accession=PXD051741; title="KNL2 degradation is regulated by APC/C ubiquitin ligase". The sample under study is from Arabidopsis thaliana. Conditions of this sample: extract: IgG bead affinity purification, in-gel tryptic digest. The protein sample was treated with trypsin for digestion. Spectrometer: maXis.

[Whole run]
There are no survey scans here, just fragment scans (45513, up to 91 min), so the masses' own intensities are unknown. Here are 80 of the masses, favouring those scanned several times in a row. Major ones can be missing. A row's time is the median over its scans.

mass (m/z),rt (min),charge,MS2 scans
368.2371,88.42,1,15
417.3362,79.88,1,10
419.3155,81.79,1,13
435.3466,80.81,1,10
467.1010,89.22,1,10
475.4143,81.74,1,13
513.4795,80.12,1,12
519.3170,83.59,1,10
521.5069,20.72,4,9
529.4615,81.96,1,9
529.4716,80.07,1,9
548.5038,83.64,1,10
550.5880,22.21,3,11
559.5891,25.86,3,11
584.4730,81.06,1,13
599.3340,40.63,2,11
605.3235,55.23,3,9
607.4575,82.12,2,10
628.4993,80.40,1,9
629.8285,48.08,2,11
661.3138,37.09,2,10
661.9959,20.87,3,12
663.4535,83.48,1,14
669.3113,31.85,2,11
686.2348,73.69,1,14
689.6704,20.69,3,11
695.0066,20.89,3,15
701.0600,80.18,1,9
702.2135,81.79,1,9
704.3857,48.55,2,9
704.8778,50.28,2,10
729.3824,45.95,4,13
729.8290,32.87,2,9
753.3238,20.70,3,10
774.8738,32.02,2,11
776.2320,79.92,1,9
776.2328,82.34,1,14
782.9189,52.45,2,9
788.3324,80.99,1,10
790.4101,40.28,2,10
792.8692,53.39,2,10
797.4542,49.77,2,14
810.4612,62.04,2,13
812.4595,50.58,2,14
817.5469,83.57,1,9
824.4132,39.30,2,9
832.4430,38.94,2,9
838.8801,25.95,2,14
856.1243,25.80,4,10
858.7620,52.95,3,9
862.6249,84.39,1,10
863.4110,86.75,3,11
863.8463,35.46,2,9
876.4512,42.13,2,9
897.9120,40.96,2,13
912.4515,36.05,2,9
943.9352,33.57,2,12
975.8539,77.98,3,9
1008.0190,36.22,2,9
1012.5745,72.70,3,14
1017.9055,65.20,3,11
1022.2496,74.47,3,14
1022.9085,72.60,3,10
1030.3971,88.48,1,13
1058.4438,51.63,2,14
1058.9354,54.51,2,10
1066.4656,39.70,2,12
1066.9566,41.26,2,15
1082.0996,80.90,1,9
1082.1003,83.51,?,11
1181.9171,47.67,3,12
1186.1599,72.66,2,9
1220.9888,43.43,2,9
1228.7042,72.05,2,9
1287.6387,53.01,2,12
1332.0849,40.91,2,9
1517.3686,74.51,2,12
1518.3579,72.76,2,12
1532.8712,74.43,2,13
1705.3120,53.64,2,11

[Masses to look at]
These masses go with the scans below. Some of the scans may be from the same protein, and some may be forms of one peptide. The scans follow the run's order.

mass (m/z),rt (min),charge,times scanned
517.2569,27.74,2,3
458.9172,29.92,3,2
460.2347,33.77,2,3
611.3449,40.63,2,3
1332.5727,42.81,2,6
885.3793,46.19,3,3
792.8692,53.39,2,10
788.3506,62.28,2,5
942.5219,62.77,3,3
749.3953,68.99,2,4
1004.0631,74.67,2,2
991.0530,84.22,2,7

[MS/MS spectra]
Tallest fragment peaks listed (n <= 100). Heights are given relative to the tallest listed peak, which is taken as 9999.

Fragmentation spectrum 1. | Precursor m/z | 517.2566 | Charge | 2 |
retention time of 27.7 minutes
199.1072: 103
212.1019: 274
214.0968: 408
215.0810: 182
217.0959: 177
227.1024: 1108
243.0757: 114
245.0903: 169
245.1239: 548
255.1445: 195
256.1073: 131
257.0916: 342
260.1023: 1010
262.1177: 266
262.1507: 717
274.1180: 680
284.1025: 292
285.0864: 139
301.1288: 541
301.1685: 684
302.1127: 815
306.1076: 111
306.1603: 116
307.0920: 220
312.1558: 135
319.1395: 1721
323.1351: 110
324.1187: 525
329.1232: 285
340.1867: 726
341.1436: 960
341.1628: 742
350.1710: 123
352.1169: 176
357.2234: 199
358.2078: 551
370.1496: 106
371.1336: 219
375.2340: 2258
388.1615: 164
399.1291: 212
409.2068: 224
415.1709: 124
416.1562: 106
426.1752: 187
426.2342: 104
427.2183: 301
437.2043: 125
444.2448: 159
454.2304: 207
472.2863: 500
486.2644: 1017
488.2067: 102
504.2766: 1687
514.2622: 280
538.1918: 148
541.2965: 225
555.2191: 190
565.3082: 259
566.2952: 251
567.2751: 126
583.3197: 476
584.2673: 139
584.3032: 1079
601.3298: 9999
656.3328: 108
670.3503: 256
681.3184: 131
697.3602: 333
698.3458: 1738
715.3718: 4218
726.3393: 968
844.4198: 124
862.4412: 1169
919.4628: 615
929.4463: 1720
Best candidate: NGFNPEISR 99%
Source protein: Kinetochore-associated protein KNL-2 homolog (KNL2, F4KCE9)
Peaks accounted for:
* 262.1507 = y2
* 375.2340 = y3
* 504.2766 = y4
* 601.3298 = y5
* 301.1685 = y5²⁺
* 715.3718 = y6
* 862.4412 = y7
* 919.4628 = y8
* 319.1395 = b3
* 245.1239 = y2-NH3
* 357.2234 = y3-H2O
* 358.2078 = y3-NH3
* 486.2644 = y4-H2O
* 583.3197 = y5-H2O
* 584.3032 = y5-NH3
* 697.3602 = y6-H2O
* 698.3458 = y6-NH3
* 301.1288 = b3-H2O
* 302.1127 = b3-NH3
* 415.1709 = b4-H2O
* 416.1562 = b4-NH3
* 199.1072 = internal PE-CO
* 212.1019 = internal NP
* 227.1024 = internal PE
* 262.1177 = internal FN
* 323.1351 = internal NPE-H2O
* 340.1867 = internal PEI
* 341.1436 = internal NPE
* 427.2183 = internal PEIS
* 454.2304 = internal NPEI

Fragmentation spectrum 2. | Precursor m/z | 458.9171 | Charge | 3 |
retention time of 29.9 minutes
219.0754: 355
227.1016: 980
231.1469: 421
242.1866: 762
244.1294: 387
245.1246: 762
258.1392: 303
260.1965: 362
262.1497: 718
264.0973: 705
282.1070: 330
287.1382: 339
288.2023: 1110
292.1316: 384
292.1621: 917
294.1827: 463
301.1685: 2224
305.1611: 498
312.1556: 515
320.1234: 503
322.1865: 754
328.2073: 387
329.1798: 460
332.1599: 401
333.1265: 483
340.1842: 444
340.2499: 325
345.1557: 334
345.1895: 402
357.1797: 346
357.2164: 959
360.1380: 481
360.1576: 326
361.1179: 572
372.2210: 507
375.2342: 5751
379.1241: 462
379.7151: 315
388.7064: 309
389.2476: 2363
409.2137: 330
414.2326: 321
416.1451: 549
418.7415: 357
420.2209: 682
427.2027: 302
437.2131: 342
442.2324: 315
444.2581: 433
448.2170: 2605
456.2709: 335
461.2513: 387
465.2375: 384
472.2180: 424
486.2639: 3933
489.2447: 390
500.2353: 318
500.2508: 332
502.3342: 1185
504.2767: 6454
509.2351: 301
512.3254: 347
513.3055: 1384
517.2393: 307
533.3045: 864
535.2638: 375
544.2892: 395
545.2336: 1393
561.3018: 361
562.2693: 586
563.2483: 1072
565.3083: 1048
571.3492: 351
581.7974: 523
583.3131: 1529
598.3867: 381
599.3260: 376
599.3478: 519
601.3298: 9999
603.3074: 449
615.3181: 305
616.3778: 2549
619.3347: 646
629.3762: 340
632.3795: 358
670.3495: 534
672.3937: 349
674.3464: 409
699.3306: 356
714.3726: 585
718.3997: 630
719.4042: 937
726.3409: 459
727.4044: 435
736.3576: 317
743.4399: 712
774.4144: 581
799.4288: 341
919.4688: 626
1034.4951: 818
Compared with scan 1, the neutral mass is about 341.23 Da heavier. The peaks in common include scan 1's y2, y3, y4, y5, y5²⁺ and y8.
Best candidate: VLKN[+0.9840]GFNPEISR 95%
Source protein: Kinetochore-associated protein KNL-2 homolog (KNL2, F4KCE9)
Peaks accounted for:
* 262.1497 = y2
* 375.2342 = y3
* 504.2767 = y4
* 601.3298 = y5
* 301.1685 = y5²⁺
* 919.4688 = y8
* 1034.4951 = y9
* 581.7974 = y10²⁺
* 513.3055 = b5
* 774.4144 = b7
* 245.1246 = y2-NH3
* 486.2639 = y4-H2O
* 244.1294 = y4-NH3²⁺
* 583.3131 = y5-H2O
* 292.1621 = y5-H2O²⁺
* 509.2351 = y9-NH3²⁺
* 227.1016 = internal PE
* 242.1866 = internal LK
* 320.1234 = internal N[+0.9840]GF
* 340.1842 = internal PEI
* 414.2326 = internal LKN[+0.9840]G
* 448.2170 = internal KN[+0.9840]GF

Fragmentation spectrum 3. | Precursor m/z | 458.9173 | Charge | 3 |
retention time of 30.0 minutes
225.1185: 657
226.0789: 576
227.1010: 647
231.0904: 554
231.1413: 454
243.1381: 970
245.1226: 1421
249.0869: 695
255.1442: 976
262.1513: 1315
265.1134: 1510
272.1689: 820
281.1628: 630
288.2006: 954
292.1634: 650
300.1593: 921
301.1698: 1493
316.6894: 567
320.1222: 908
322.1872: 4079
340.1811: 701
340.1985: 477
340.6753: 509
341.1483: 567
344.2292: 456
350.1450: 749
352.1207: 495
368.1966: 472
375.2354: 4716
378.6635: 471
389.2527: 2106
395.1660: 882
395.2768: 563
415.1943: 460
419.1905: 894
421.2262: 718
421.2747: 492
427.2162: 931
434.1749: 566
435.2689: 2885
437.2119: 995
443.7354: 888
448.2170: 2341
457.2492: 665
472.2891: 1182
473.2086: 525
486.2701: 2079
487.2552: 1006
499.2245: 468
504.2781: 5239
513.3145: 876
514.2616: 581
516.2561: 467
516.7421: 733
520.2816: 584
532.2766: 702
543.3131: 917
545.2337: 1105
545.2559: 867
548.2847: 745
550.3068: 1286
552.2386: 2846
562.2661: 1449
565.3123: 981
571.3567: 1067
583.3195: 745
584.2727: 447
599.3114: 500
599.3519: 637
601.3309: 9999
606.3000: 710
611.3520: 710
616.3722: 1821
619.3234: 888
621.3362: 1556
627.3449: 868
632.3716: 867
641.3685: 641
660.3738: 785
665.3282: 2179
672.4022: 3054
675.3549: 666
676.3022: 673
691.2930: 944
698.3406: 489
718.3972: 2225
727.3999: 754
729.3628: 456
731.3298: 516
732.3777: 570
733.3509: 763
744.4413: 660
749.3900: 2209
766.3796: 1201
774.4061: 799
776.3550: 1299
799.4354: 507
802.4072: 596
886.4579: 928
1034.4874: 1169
The same precursor as scan 2 and at about the same time. The peaks in common include scan 2's y2, y3, y4, y5, y5²⁺ and y9.
Best candidate: VLKN[+0.9840]GFNPEISR 90%
Source protein: Kinetochore-associated protein KNL-2 homolog (KNL2, F4KCE9)
Peaks accounted for:
* 262.1513 = y2
* 375.2354 = y3
* 504.2781 = y4
* 601.3309 = y5
* 301.1698 = y5²⁺
* 1034.4874 = y9
* 660.3738 = b6
* 245.1226 = y2-NH3
* 486.2701 = y4-H2O
* 487.2552 = y4-NH3
* 583.3195 = y5-H2O
* 292.1634 = y5-H2O²⁺
* 698.3406 = y6-NH3
* 320.1222 = internal N[+0.9840]GF
* 341.1483 = internal NPE
* 427.2162 = internal PEIS
* 448.2170 = internal KN[+0.9840]GF

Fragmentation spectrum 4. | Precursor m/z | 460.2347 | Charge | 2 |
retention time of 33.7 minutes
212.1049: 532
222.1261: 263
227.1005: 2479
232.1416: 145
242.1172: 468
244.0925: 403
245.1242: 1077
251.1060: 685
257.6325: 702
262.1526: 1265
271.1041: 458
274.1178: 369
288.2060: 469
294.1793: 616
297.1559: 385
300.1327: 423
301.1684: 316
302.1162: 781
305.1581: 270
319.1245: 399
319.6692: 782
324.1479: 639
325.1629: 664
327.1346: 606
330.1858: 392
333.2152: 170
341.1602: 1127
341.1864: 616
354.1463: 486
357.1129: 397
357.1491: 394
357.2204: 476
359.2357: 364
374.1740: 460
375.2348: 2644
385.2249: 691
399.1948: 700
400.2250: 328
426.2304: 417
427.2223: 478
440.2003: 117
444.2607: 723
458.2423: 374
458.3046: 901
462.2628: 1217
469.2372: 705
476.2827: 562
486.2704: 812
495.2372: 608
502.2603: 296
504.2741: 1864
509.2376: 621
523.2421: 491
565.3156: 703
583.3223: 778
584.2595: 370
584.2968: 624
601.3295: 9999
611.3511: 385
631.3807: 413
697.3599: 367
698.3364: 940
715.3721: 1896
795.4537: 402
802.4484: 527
Compared with scan 1, the neutral mass is about 114.04 Da lighter. Shared peaks include scan 1's y2, y3, y4, y5, y5²⁺ and y6.
Best candidate: GFNPEISR 99%
Source protein: Kinetochore-associated protein KNL-2 homolog (KNL2, F4KCE9)
Peaks accounted for:
* 262.1526 = y2
* 375.2348 = y3
* 504.2741 = y4
* 601.3295 = y5
* 301.1684 = y5²⁺
* 715.3721 = y6
* 245.1242 = y2-NH3
* 357.2204 = y3-H2O
* 486.2704 = y4-H2O
* 583.3223 = y5-H2O
* 697.3599 = y6-H2O
* 302.1162 = b3-NH3
* 212.1049 = internal NP
* 227.1005 = internal PE

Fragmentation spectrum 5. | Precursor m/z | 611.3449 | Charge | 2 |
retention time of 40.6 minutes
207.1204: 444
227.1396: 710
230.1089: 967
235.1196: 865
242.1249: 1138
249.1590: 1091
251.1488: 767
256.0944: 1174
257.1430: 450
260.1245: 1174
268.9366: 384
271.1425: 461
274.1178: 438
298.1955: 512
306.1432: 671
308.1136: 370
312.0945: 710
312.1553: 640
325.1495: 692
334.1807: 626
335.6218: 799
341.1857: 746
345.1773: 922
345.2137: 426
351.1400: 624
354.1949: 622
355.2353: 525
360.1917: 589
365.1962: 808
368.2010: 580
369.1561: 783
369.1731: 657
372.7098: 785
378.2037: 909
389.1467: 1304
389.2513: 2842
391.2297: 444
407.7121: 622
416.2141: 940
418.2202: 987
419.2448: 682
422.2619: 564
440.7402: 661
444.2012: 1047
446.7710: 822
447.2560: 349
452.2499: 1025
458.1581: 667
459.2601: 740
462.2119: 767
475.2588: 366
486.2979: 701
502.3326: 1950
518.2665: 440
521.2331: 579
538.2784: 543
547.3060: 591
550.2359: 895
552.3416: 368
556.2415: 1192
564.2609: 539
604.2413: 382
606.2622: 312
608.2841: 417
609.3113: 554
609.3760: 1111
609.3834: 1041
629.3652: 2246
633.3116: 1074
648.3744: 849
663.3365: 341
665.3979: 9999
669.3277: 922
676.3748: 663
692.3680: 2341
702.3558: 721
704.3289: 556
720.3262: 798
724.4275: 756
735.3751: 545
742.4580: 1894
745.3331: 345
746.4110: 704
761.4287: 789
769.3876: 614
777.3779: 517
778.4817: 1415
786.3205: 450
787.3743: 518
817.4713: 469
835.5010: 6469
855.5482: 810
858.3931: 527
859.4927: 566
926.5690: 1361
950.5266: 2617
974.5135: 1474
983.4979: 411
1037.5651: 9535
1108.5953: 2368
Best candidate: LASDGIYITLR 99%
Source protein: Kinetochore-associated protein KNL-2 homolog (KNL2, F4KCE9)
Peaks accounted for:
* 389.2513 = y3
* 502.3326 = y4
* 665.3979 = y5
* 778.4817 = y6
* 835.5010 = y7
* 950.5266 = y8
* 1037.5651 = y9
* 1108.5953 = y10
* 444.2012 = b5
* 648.3744 = y5-NH3
* 369.1731 = b4-H2O
* 416.2141 = a5
* 360.1917 = internal YIT-H2O
* 378.2037 = internal YIT
* 447.2560 = internal GIYI

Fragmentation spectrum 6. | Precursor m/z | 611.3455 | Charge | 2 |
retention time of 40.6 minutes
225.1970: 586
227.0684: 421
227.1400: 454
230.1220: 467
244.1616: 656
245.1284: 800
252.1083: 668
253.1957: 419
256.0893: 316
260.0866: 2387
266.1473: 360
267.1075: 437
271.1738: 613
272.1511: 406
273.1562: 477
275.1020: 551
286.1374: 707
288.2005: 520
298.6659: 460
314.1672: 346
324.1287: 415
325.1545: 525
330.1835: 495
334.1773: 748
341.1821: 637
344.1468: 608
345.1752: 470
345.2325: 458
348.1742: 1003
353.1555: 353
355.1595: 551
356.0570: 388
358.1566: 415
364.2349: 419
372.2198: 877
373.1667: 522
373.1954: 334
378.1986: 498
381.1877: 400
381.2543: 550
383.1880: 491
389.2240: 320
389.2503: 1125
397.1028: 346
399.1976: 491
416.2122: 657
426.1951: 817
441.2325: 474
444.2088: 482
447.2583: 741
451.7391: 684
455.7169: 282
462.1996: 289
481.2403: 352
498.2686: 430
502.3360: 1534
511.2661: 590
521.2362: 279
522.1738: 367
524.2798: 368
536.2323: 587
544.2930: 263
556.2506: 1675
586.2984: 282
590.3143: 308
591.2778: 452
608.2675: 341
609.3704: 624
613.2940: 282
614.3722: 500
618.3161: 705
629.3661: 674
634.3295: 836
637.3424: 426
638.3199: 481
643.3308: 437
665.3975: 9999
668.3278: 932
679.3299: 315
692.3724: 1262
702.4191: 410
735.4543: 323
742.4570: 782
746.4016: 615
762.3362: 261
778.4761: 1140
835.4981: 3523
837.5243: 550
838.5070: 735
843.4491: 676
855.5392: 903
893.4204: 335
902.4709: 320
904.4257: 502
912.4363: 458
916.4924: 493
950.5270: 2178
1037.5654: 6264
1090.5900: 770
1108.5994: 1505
Same precursor as scan 5 and at about the same time. Recurring here: that scan's y3, y4, y5, y6, y7, y8, y9 and y10.
Best candidate: LASDGIYITLR 99%
Source protein: Kinetochore-associated protein KNL-2 homolog (KNL2, F4KCE9)
Peaks accounted for:
* 288.2005 = y2
* 389.2503 = y3
* 502.3360 = y4
* 665.3975 = y5
* 778.4761 = y6
* 835.4981 = y7
* 950.5270 = y8
* 1037.5654 = y9
* 1108.5994 = y10
* 444.2088 = b5
* 271.1738 = y2-NH3
* 372.2198 = y3-NH3
* 1090.5900 = y10-H2O
* 426.1951 = b5-H2O
* 916.4924 = b9-H2O
* 244.1616 = a3
* 416.2122 = a5
* 260.0866 = internal SDG
* 286.1374 = internal DGI
* 334.1773 = internal GIY
* 447.2583 = internal GIYI

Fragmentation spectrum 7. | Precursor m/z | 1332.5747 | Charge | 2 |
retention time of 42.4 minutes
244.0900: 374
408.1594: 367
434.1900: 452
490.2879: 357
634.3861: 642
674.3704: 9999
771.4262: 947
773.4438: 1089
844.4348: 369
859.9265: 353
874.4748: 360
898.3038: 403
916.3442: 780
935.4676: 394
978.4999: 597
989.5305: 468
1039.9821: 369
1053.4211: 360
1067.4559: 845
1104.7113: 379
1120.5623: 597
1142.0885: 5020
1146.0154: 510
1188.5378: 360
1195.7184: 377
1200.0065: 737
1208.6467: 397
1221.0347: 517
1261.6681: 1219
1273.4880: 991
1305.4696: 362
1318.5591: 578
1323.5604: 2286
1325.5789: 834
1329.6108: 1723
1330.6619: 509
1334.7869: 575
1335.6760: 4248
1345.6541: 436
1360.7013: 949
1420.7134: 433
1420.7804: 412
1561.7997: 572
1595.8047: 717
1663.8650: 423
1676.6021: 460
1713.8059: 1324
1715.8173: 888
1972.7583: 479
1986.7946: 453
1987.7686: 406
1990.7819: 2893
Best candidate: VC[+57.0215]N[+0.9840]SC[+57.0215]FEGDSFGTDVNTVPSTIEK 70%; or VC[+57.0215]NSC[+57.0215]FEGDSFGTDVN[+0.9840]TVPSTIEK 10%; or other 20%
Source protein: Kinetochore-associated protein KNL-2 homolog (KNL2, F4KCE9), if the peptide is right
Fragments explained for the leading candidate:
* 490.2879 = y4
* 674.3704 = y6
* 773.4438 = y7
* 874.4748 = y8
* 1360.7013 = y13
* 898.3038 = b7
* 1676.6021 = b15
* 1990.7819 = b18
* 1972.7583 = b18-H2O
* 1323.5604 = precursor-H2O²⁺

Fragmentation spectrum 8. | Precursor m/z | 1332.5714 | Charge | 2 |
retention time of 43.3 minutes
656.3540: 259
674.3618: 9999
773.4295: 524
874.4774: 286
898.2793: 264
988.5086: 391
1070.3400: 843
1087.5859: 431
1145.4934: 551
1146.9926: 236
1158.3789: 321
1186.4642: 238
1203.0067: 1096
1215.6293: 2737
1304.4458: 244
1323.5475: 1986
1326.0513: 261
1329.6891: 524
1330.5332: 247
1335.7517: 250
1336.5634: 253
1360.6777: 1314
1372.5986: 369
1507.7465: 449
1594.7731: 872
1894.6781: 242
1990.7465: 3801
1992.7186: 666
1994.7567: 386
Best candidate: VC[+57.0215]N[+0.9840]SC[+57.0215]FEGDSFGTDVNTVPSTIEK 85%; or other 15%
Source protein: Kinetochore-associated protein KNL-2 homolog (KNL2, F4KCE9)
Peaks accounted for:
* 674.3618 = y6
* 773.4295 = y7
* 874.4774 = y8
* 988.5086 = y9
* 1087.5859 = y10
* 1360.6777 = y13
* 1507.7465 = y14
* 1594.7731 = y15
* 1145.4934 = y21²⁺
* 1203.0067 = y22²⁺
* 1070.3400 = b9
* 1304.4458 = b11
* 1990.7465 = b18
* 656.3540 = y6-H2O
* 1323.5475 = precursor-H2O²⁺

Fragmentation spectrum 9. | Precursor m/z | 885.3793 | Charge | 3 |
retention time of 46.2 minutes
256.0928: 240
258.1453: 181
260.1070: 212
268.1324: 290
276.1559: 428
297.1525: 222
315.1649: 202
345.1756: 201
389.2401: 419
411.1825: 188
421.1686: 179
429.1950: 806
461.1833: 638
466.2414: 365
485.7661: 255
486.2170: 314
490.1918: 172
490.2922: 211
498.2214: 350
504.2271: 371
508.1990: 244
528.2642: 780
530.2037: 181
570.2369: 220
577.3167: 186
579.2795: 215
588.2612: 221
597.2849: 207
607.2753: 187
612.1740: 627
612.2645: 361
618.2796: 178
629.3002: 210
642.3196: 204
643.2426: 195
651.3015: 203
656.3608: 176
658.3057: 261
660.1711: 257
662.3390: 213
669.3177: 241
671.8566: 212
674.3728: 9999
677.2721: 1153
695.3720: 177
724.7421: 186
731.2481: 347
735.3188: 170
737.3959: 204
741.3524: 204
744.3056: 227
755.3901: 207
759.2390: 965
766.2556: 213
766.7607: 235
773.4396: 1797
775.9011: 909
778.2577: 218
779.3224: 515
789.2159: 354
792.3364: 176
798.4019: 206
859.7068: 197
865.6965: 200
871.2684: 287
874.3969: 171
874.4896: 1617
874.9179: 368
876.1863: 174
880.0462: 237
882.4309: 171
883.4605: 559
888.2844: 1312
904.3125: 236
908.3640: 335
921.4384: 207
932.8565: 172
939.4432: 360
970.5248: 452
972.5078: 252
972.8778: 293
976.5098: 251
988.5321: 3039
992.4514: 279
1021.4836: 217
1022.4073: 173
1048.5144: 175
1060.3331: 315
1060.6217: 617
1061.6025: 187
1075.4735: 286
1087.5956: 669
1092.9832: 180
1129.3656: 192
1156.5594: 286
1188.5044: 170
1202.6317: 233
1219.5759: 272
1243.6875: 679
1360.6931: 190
Against scan 8, the neutral mass is about 10.01 Da lighter. The peaks in common include scan 8's y6, y7, y8, y10 and y13. Moved by the same mass: that scan's b9 to 1060.3331.
Best candidate: VC[+57.0215]NSC[+47.9847]FEGDSFGTDVNTVPSTIEK 90%
Source protein: Kinetochore-associated protein KNL-2 homolog (KNL2, F4KCE9)
Peaks accounted for:
* 276.1559 = y2
* 389.2401 = y3
* 490.2922 = y4
* 577.3167 = y5
* 674.3728 = y6
* 773.4396 = y7
* 874.4896 = y8
* 988.5321 = y9
* 1087.5956 = y10
* 1202.6317 = y11
* 1360.6931 = y13
* 260.1070 = b2
* 461.1833 = b4
* 612.1740 = b5
* 759.2390 = b6
* 888.2844 = b7
* 1060.3331 = b9
* 258.1453 = y2-H2O
* 656.3608 = y6-H2O
* 970.5248 = y9-H2O
* 485.7661 = y9-H2O²⁺
* 671.8566 = y13-H2O²⁺
* 874.9179 = y17-H2O²⁺
* 939.4432 = y18-H2O²⁺
* 871.2684 = b7-NH3
* 1129.3656 = b10-H2O
* 731.2481 = a6
* 315.1649 = internal VNT
* 528.2642 = internal PSTIE

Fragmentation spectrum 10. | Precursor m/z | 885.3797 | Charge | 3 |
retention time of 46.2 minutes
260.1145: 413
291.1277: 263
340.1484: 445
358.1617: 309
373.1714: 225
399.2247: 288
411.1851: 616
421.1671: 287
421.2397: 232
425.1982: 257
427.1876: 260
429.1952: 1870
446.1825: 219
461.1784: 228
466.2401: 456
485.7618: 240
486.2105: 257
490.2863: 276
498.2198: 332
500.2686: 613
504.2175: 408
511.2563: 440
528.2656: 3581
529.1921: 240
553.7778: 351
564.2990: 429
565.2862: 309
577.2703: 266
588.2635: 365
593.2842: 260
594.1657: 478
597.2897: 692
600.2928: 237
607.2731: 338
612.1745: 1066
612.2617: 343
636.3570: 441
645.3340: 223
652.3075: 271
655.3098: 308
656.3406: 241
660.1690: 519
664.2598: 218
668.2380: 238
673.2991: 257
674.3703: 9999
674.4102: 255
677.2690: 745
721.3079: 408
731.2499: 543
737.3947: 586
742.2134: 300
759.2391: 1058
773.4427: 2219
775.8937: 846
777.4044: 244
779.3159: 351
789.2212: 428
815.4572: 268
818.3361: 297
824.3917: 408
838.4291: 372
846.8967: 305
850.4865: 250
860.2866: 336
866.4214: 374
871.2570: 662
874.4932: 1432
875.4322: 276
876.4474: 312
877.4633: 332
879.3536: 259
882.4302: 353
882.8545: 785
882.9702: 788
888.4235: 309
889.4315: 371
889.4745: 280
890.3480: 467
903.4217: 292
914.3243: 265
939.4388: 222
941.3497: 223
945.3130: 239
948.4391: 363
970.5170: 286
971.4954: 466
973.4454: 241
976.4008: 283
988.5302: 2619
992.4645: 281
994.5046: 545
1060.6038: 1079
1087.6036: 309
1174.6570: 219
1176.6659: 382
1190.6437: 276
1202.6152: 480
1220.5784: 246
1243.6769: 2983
Best candidate: VC[+57.0215]NSC[+47.9847]FEGDSFGTDVNTVPSTIEK 40%; or other 60%
Source protein: Kinetochore-associated protein KNL-2 homolog (KNL2, F4KCE9), if the peptide is right
Peaks accounted for:
* 490.2863 = y4
* 674.3703 = y6
* 773.4427 = y7
* 874.4932 = y8
* 988.5302 = y9
* 1087.6036 = y10
* 1202.6152 = y11
* 948.4391 = y18²⁺
* 461.1784 = b4
* 612.1745 = b5
* 759.2391 = b6
* 945.3130 = b8
* 970.5170 = y9-H2O
* 971.4954 = y9-NH3
* 485.7618 = y9-H2O²⁺
* 846.8967 = y16-NH3²⁺
* 939.4388 = y18-H2O²⁺
* 594.1657 = b5-H2O
* 742.2134 = b6-NH3
* 871.2570 = b7-NH3
* 731.2499 = a6
* 373.1714 = internal GTDV
* 399.2247 = internal PSTI
* 528.2656 = internal PSTIE

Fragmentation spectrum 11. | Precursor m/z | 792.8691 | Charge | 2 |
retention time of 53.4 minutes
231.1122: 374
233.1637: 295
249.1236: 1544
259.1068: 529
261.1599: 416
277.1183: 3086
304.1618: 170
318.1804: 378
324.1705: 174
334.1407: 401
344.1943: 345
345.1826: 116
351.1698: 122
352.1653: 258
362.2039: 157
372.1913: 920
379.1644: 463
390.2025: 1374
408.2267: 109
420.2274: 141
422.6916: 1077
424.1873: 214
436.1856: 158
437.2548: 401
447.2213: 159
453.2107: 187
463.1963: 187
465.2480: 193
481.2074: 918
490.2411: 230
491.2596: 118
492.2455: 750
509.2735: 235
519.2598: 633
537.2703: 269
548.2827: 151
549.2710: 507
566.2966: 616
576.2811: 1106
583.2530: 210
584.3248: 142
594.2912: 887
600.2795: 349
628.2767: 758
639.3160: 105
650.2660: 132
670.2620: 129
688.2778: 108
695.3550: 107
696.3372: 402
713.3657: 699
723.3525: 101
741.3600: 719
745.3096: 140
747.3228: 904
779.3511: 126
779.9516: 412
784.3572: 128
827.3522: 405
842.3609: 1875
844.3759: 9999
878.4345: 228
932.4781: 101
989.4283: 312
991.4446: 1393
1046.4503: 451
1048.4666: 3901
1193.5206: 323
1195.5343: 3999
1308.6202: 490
Best candidate: EFIFGFPPC[+57.0215]WER 99%
Source protein: Kinetochore-associated protein KNL-2 homolog (KNL2, F4KCE9)
Peaks accounted for:
* 304.1618 = y2
* 490.2411 = y3
* 650.2660 = y4
* 747.3228 = y5
* 844.3759 = y6
* 422.6916 = y6²⁺
* 991.4446 = y7
* 1048.4666 = y8
* 1195.5343 = y9
* 1308.6202 = y10
* 277.1183 = b2
* 390.2025 = b3
* 537.2703 = b4
* 594.2912 = b5
* 741.3600 = b6
* 827.3522 = y6-NH3
* 259.1068 = b2-H2O
* 372.1913 = b3-H2O
* 519.2598 = b4-H2O
* 576.2811 = b5-H2O
* 723.3525 = b6-H2O
* 249.1236 = a2
* 362.2039 = a3
* 509.2735 = a4
* 566.2966 = a5
* 713.3657 = a6
* 784.3572 = precursor-NH3²⁺
* 233.1637 = internal FI-CO
* 261.1599 = internal FI
* 318.1804 = internal IFG
* 352.1653 = internal FGF
* 408.2267 = internal FIF
* 465.2480 = internal FIFG
* 670.2620 = internal PPC[+57.0215]WE

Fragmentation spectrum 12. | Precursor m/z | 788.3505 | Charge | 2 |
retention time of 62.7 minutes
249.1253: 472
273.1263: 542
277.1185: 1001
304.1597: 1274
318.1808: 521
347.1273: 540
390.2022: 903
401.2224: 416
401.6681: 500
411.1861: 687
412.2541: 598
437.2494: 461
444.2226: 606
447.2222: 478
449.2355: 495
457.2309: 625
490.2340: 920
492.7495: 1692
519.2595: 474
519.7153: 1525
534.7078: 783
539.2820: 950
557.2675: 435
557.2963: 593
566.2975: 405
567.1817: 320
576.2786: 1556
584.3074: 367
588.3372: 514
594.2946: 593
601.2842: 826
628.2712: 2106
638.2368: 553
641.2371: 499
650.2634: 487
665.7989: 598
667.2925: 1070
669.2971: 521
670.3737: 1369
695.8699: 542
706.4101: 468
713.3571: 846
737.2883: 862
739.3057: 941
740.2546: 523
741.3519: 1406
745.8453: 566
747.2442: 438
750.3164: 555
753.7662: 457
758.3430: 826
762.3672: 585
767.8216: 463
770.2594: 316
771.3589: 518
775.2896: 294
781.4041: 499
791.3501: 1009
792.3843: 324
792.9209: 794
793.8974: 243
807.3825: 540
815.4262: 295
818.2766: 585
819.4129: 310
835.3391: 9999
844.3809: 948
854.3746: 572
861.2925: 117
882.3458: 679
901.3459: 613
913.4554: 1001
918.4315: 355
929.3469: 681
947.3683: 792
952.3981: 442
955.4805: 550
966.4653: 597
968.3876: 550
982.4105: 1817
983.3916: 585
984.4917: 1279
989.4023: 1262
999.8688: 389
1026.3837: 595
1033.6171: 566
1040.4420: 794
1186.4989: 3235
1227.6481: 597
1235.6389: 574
Compared with scan 11, the neutral mass is about 9.04 Da lighter. Shared peaks include scan 11's b2, b3, b5, b6, y2 and y3. Shifted by that mass: scan 11's y4 to 641.2371, y6 to 835.3391, y7 to 982.4105, y9 to 1186.4989.
Best candidate: EFIFGFPPC[+47.9847]WER 90%
Source protein: Kinetochore-associated protein KNL-2 homolog (KNL2, F4KCE9)
Peaks accounted for:
* 304.1597 = y2
* 490.2340 = y3
* 641.2371 = y4
* 835.3391 = y6
* 982.4105 = y7
* 1186.4989 = y9
* 277.1185 = b2
* 390.2022 = b3
* 594.2946 = b5
* 741.3519 = b6
* 519.2595 = b4-H2O
* 576.2786 = b5-H2O
* 249.1253 = a2
* 566.2975 = a5
* 318.1808 = internal IFG

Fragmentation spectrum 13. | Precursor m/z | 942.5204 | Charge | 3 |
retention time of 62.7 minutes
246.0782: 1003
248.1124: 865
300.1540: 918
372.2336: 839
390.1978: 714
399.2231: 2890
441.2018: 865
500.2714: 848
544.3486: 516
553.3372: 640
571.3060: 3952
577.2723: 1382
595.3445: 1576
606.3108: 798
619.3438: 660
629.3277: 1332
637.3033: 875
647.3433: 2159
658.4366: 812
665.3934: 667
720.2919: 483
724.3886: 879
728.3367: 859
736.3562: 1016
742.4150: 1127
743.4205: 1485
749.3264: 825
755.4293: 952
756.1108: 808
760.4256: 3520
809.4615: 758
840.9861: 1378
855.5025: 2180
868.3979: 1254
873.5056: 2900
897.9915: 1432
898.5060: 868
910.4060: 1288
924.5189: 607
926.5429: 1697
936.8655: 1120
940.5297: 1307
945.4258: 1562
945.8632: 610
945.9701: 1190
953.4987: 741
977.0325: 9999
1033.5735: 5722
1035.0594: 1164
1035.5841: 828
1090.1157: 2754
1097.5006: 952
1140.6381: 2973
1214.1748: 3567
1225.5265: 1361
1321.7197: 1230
Best candidate: ALDVFTLLASDGIYITLRGFLNKER 90%
Source protein: Kinetochore-associated protein KNL-2 homolog (KNL2, F4KCE9)
Peaks accounted for:
* 755.4293 = y12²⁺
* 897.9915 = y15²⁺
* 977.0325 = y17²⁺
* 1033.5735 = y18²⁺
* 1090.1157 = y19²⁺
* 1214.1748 = y21²⁺
* 300.1540 = b3
* 399.2231 = b4
* 647.3433 = b6
* 760.4256 = b7
* 873.5056 = b8
* 1140.6381 = b21²⁺
* 665.3934 = y11-NH3²⁺
* 629.3277 = b6-H2O
* 742.4150 = b7-H2O
* 855.5025 = b8-H2O
* 926.5429 = b9-H2O
* 619.3438 = a6

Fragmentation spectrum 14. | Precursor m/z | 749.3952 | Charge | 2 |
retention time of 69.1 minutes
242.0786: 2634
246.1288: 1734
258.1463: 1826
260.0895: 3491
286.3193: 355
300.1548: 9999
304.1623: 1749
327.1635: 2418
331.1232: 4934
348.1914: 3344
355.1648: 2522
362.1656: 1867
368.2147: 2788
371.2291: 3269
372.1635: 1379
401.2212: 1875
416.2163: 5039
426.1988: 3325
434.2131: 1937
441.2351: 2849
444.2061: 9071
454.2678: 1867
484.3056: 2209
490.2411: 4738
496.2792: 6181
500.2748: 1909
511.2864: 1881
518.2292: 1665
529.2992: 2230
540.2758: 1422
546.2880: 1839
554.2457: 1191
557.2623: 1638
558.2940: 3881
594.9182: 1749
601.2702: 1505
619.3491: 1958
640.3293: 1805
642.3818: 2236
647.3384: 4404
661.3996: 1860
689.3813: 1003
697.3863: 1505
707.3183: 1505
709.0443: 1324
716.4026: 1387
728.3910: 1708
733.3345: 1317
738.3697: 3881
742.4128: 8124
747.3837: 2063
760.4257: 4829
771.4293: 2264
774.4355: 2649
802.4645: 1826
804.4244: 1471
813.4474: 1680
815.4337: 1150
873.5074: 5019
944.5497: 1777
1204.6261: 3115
Against scan 13, the neutral mass is about 1327.76 Da lighter. The peaks in common include that scan's b3, b6, b7 and b8.
Best candidate: ALDVFTLLASDGIY 90%
Source protein: Kinetochore-associated protein KNL-2 homolog (KNL2, F4KCE9)
Peaks accounted for:
* 554.2457 = y5
* 738.3697 = y7
* 300.1548 = b3
* 546.2880 = b5
* 647.3384 = b6
* 760.4257 = b7
* 873.5074 = b8
* 944.5497 = b9
* 742.4128 = b7-H2O
* 619.3491 = a6
* 242.0786 = internal SDG-H2O
* 260.0895 = internal SDG
* 331.1232 = internal ASDG
* 348.1914 = internal VFT

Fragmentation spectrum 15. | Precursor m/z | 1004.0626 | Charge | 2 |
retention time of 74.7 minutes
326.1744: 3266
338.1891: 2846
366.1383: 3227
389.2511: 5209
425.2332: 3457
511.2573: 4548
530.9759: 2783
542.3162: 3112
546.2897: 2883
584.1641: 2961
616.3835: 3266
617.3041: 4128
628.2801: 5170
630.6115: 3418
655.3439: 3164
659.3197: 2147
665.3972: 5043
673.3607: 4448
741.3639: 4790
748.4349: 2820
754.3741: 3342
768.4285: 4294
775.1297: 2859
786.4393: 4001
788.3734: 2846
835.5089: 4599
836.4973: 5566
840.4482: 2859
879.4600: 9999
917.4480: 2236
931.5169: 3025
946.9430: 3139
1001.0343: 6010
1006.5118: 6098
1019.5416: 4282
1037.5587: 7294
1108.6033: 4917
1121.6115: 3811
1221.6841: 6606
Compared with scan 6, this peptide measures about 785.43 Da heavier. Recurring here: scan 6's y3, y5, y7, y9 and y10.
Best candidate: [+26.0157]-ALDVFTLLASDGIYITLR 85%; or other 15%
Source protein: Kinetochore-associated protein KNL-2 homolog (KNL2, F4KCE9)
Peaks accounted for:
* 389.2511 = y3
* 665.3972 = y5
* 835.5089 = y7
* 1037.5587 = y9
* 1108.6033 = y10
* 1221.6841 = y11
* 326.1744 = b3
* 425.2332 = b4
* 673.3607 = b6
* 786.4393 = b7
* 1019.5416 = y9-H2O
* 546.2897 = y10-NH3²⁺
* 655.3439 = b6-H2O
* 768.4285 = b7-H2O

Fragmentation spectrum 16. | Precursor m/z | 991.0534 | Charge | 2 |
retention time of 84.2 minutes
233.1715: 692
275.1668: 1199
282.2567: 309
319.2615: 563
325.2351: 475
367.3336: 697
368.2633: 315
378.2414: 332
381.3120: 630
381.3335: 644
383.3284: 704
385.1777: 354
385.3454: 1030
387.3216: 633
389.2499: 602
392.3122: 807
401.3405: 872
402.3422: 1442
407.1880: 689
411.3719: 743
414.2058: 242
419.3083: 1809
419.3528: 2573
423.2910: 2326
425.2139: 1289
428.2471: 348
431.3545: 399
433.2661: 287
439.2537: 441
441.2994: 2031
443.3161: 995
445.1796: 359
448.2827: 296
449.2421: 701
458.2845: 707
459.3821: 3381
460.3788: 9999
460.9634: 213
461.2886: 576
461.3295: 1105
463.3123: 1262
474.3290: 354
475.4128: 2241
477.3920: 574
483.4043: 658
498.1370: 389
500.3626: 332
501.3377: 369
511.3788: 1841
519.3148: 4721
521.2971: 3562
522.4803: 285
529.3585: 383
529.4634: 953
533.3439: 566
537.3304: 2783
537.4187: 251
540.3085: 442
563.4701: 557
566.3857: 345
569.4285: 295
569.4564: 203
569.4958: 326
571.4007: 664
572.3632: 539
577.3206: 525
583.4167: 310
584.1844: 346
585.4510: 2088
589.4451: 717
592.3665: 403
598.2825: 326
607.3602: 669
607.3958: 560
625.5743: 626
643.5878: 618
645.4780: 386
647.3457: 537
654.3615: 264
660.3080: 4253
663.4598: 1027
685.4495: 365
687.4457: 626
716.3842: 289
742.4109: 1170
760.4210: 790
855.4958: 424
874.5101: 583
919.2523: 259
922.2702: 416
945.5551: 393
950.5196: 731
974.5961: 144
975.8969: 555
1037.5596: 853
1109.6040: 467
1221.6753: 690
Compared with scan 15, the neutral mass is about 26.02 Da lighter. Shared peaks include scan 15's y3, y9 and y11. Shifted by that mass: scan 15's b6 to 647.3457, b7 to 760.4210.
Best candidate: ALDVFTLLASDGIYITLR 90%
Source protein: Kinetochore-associated protein KNL-2 homolog (KNL2, F4KCE9)
Peaks accounted for:
* 389.2499 = y3
* 950.5196 = y8
* 1037.5596 = y9
* 1221.6753 = y11
* 647.3457 = b6
* 760.4210 = b7
* 742.4109 = b7-H2O
* 855.4958 = b8-H2O

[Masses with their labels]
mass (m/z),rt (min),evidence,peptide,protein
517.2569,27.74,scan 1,NGFNPEISR,KNL2
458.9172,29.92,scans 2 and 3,VLKN[+0.9840]GFNPEISR,KNL2
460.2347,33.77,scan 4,GFNPEISR,KNL2
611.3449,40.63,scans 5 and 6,LASDGIYITLR,KNL2
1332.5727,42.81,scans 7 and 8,VC[+57.0215]N[+0.9840]SC[+57.0215]FEGDSFGTDVNTVPSTIEK,KNL2
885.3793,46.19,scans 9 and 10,VC[+57.0215]NSC[+47.9847]FEGDSFGTDVNTVPSTIEK,KNL2
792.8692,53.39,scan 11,EFIFGFPPC[+57.0215]WER,KNL2
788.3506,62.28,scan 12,EFIFGFPPC[+47.9847]WER,KNL2
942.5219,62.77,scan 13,ALDVFTLLASDGIYITLRGFLNKER,KNL2
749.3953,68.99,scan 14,ALDVFTLLASDGIY,KNL2
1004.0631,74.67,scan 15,[+26.0157]-ALDVFTLLASDGIYITLR,KNL2
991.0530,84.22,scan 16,ALDVFTLLASDGIYITLR,KNL2

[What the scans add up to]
- Scans 1, 2, 3, 4, 5, 6, 8, 9, 11, 12, 13, 14, 15 and 16: 9 peptides of Kinetochore-associated protein KNL-2 homolog (KNL2, F4KCE9). These scans cover residues 63-135 of its 598 residues. Scans 7 and 10 may belong here too.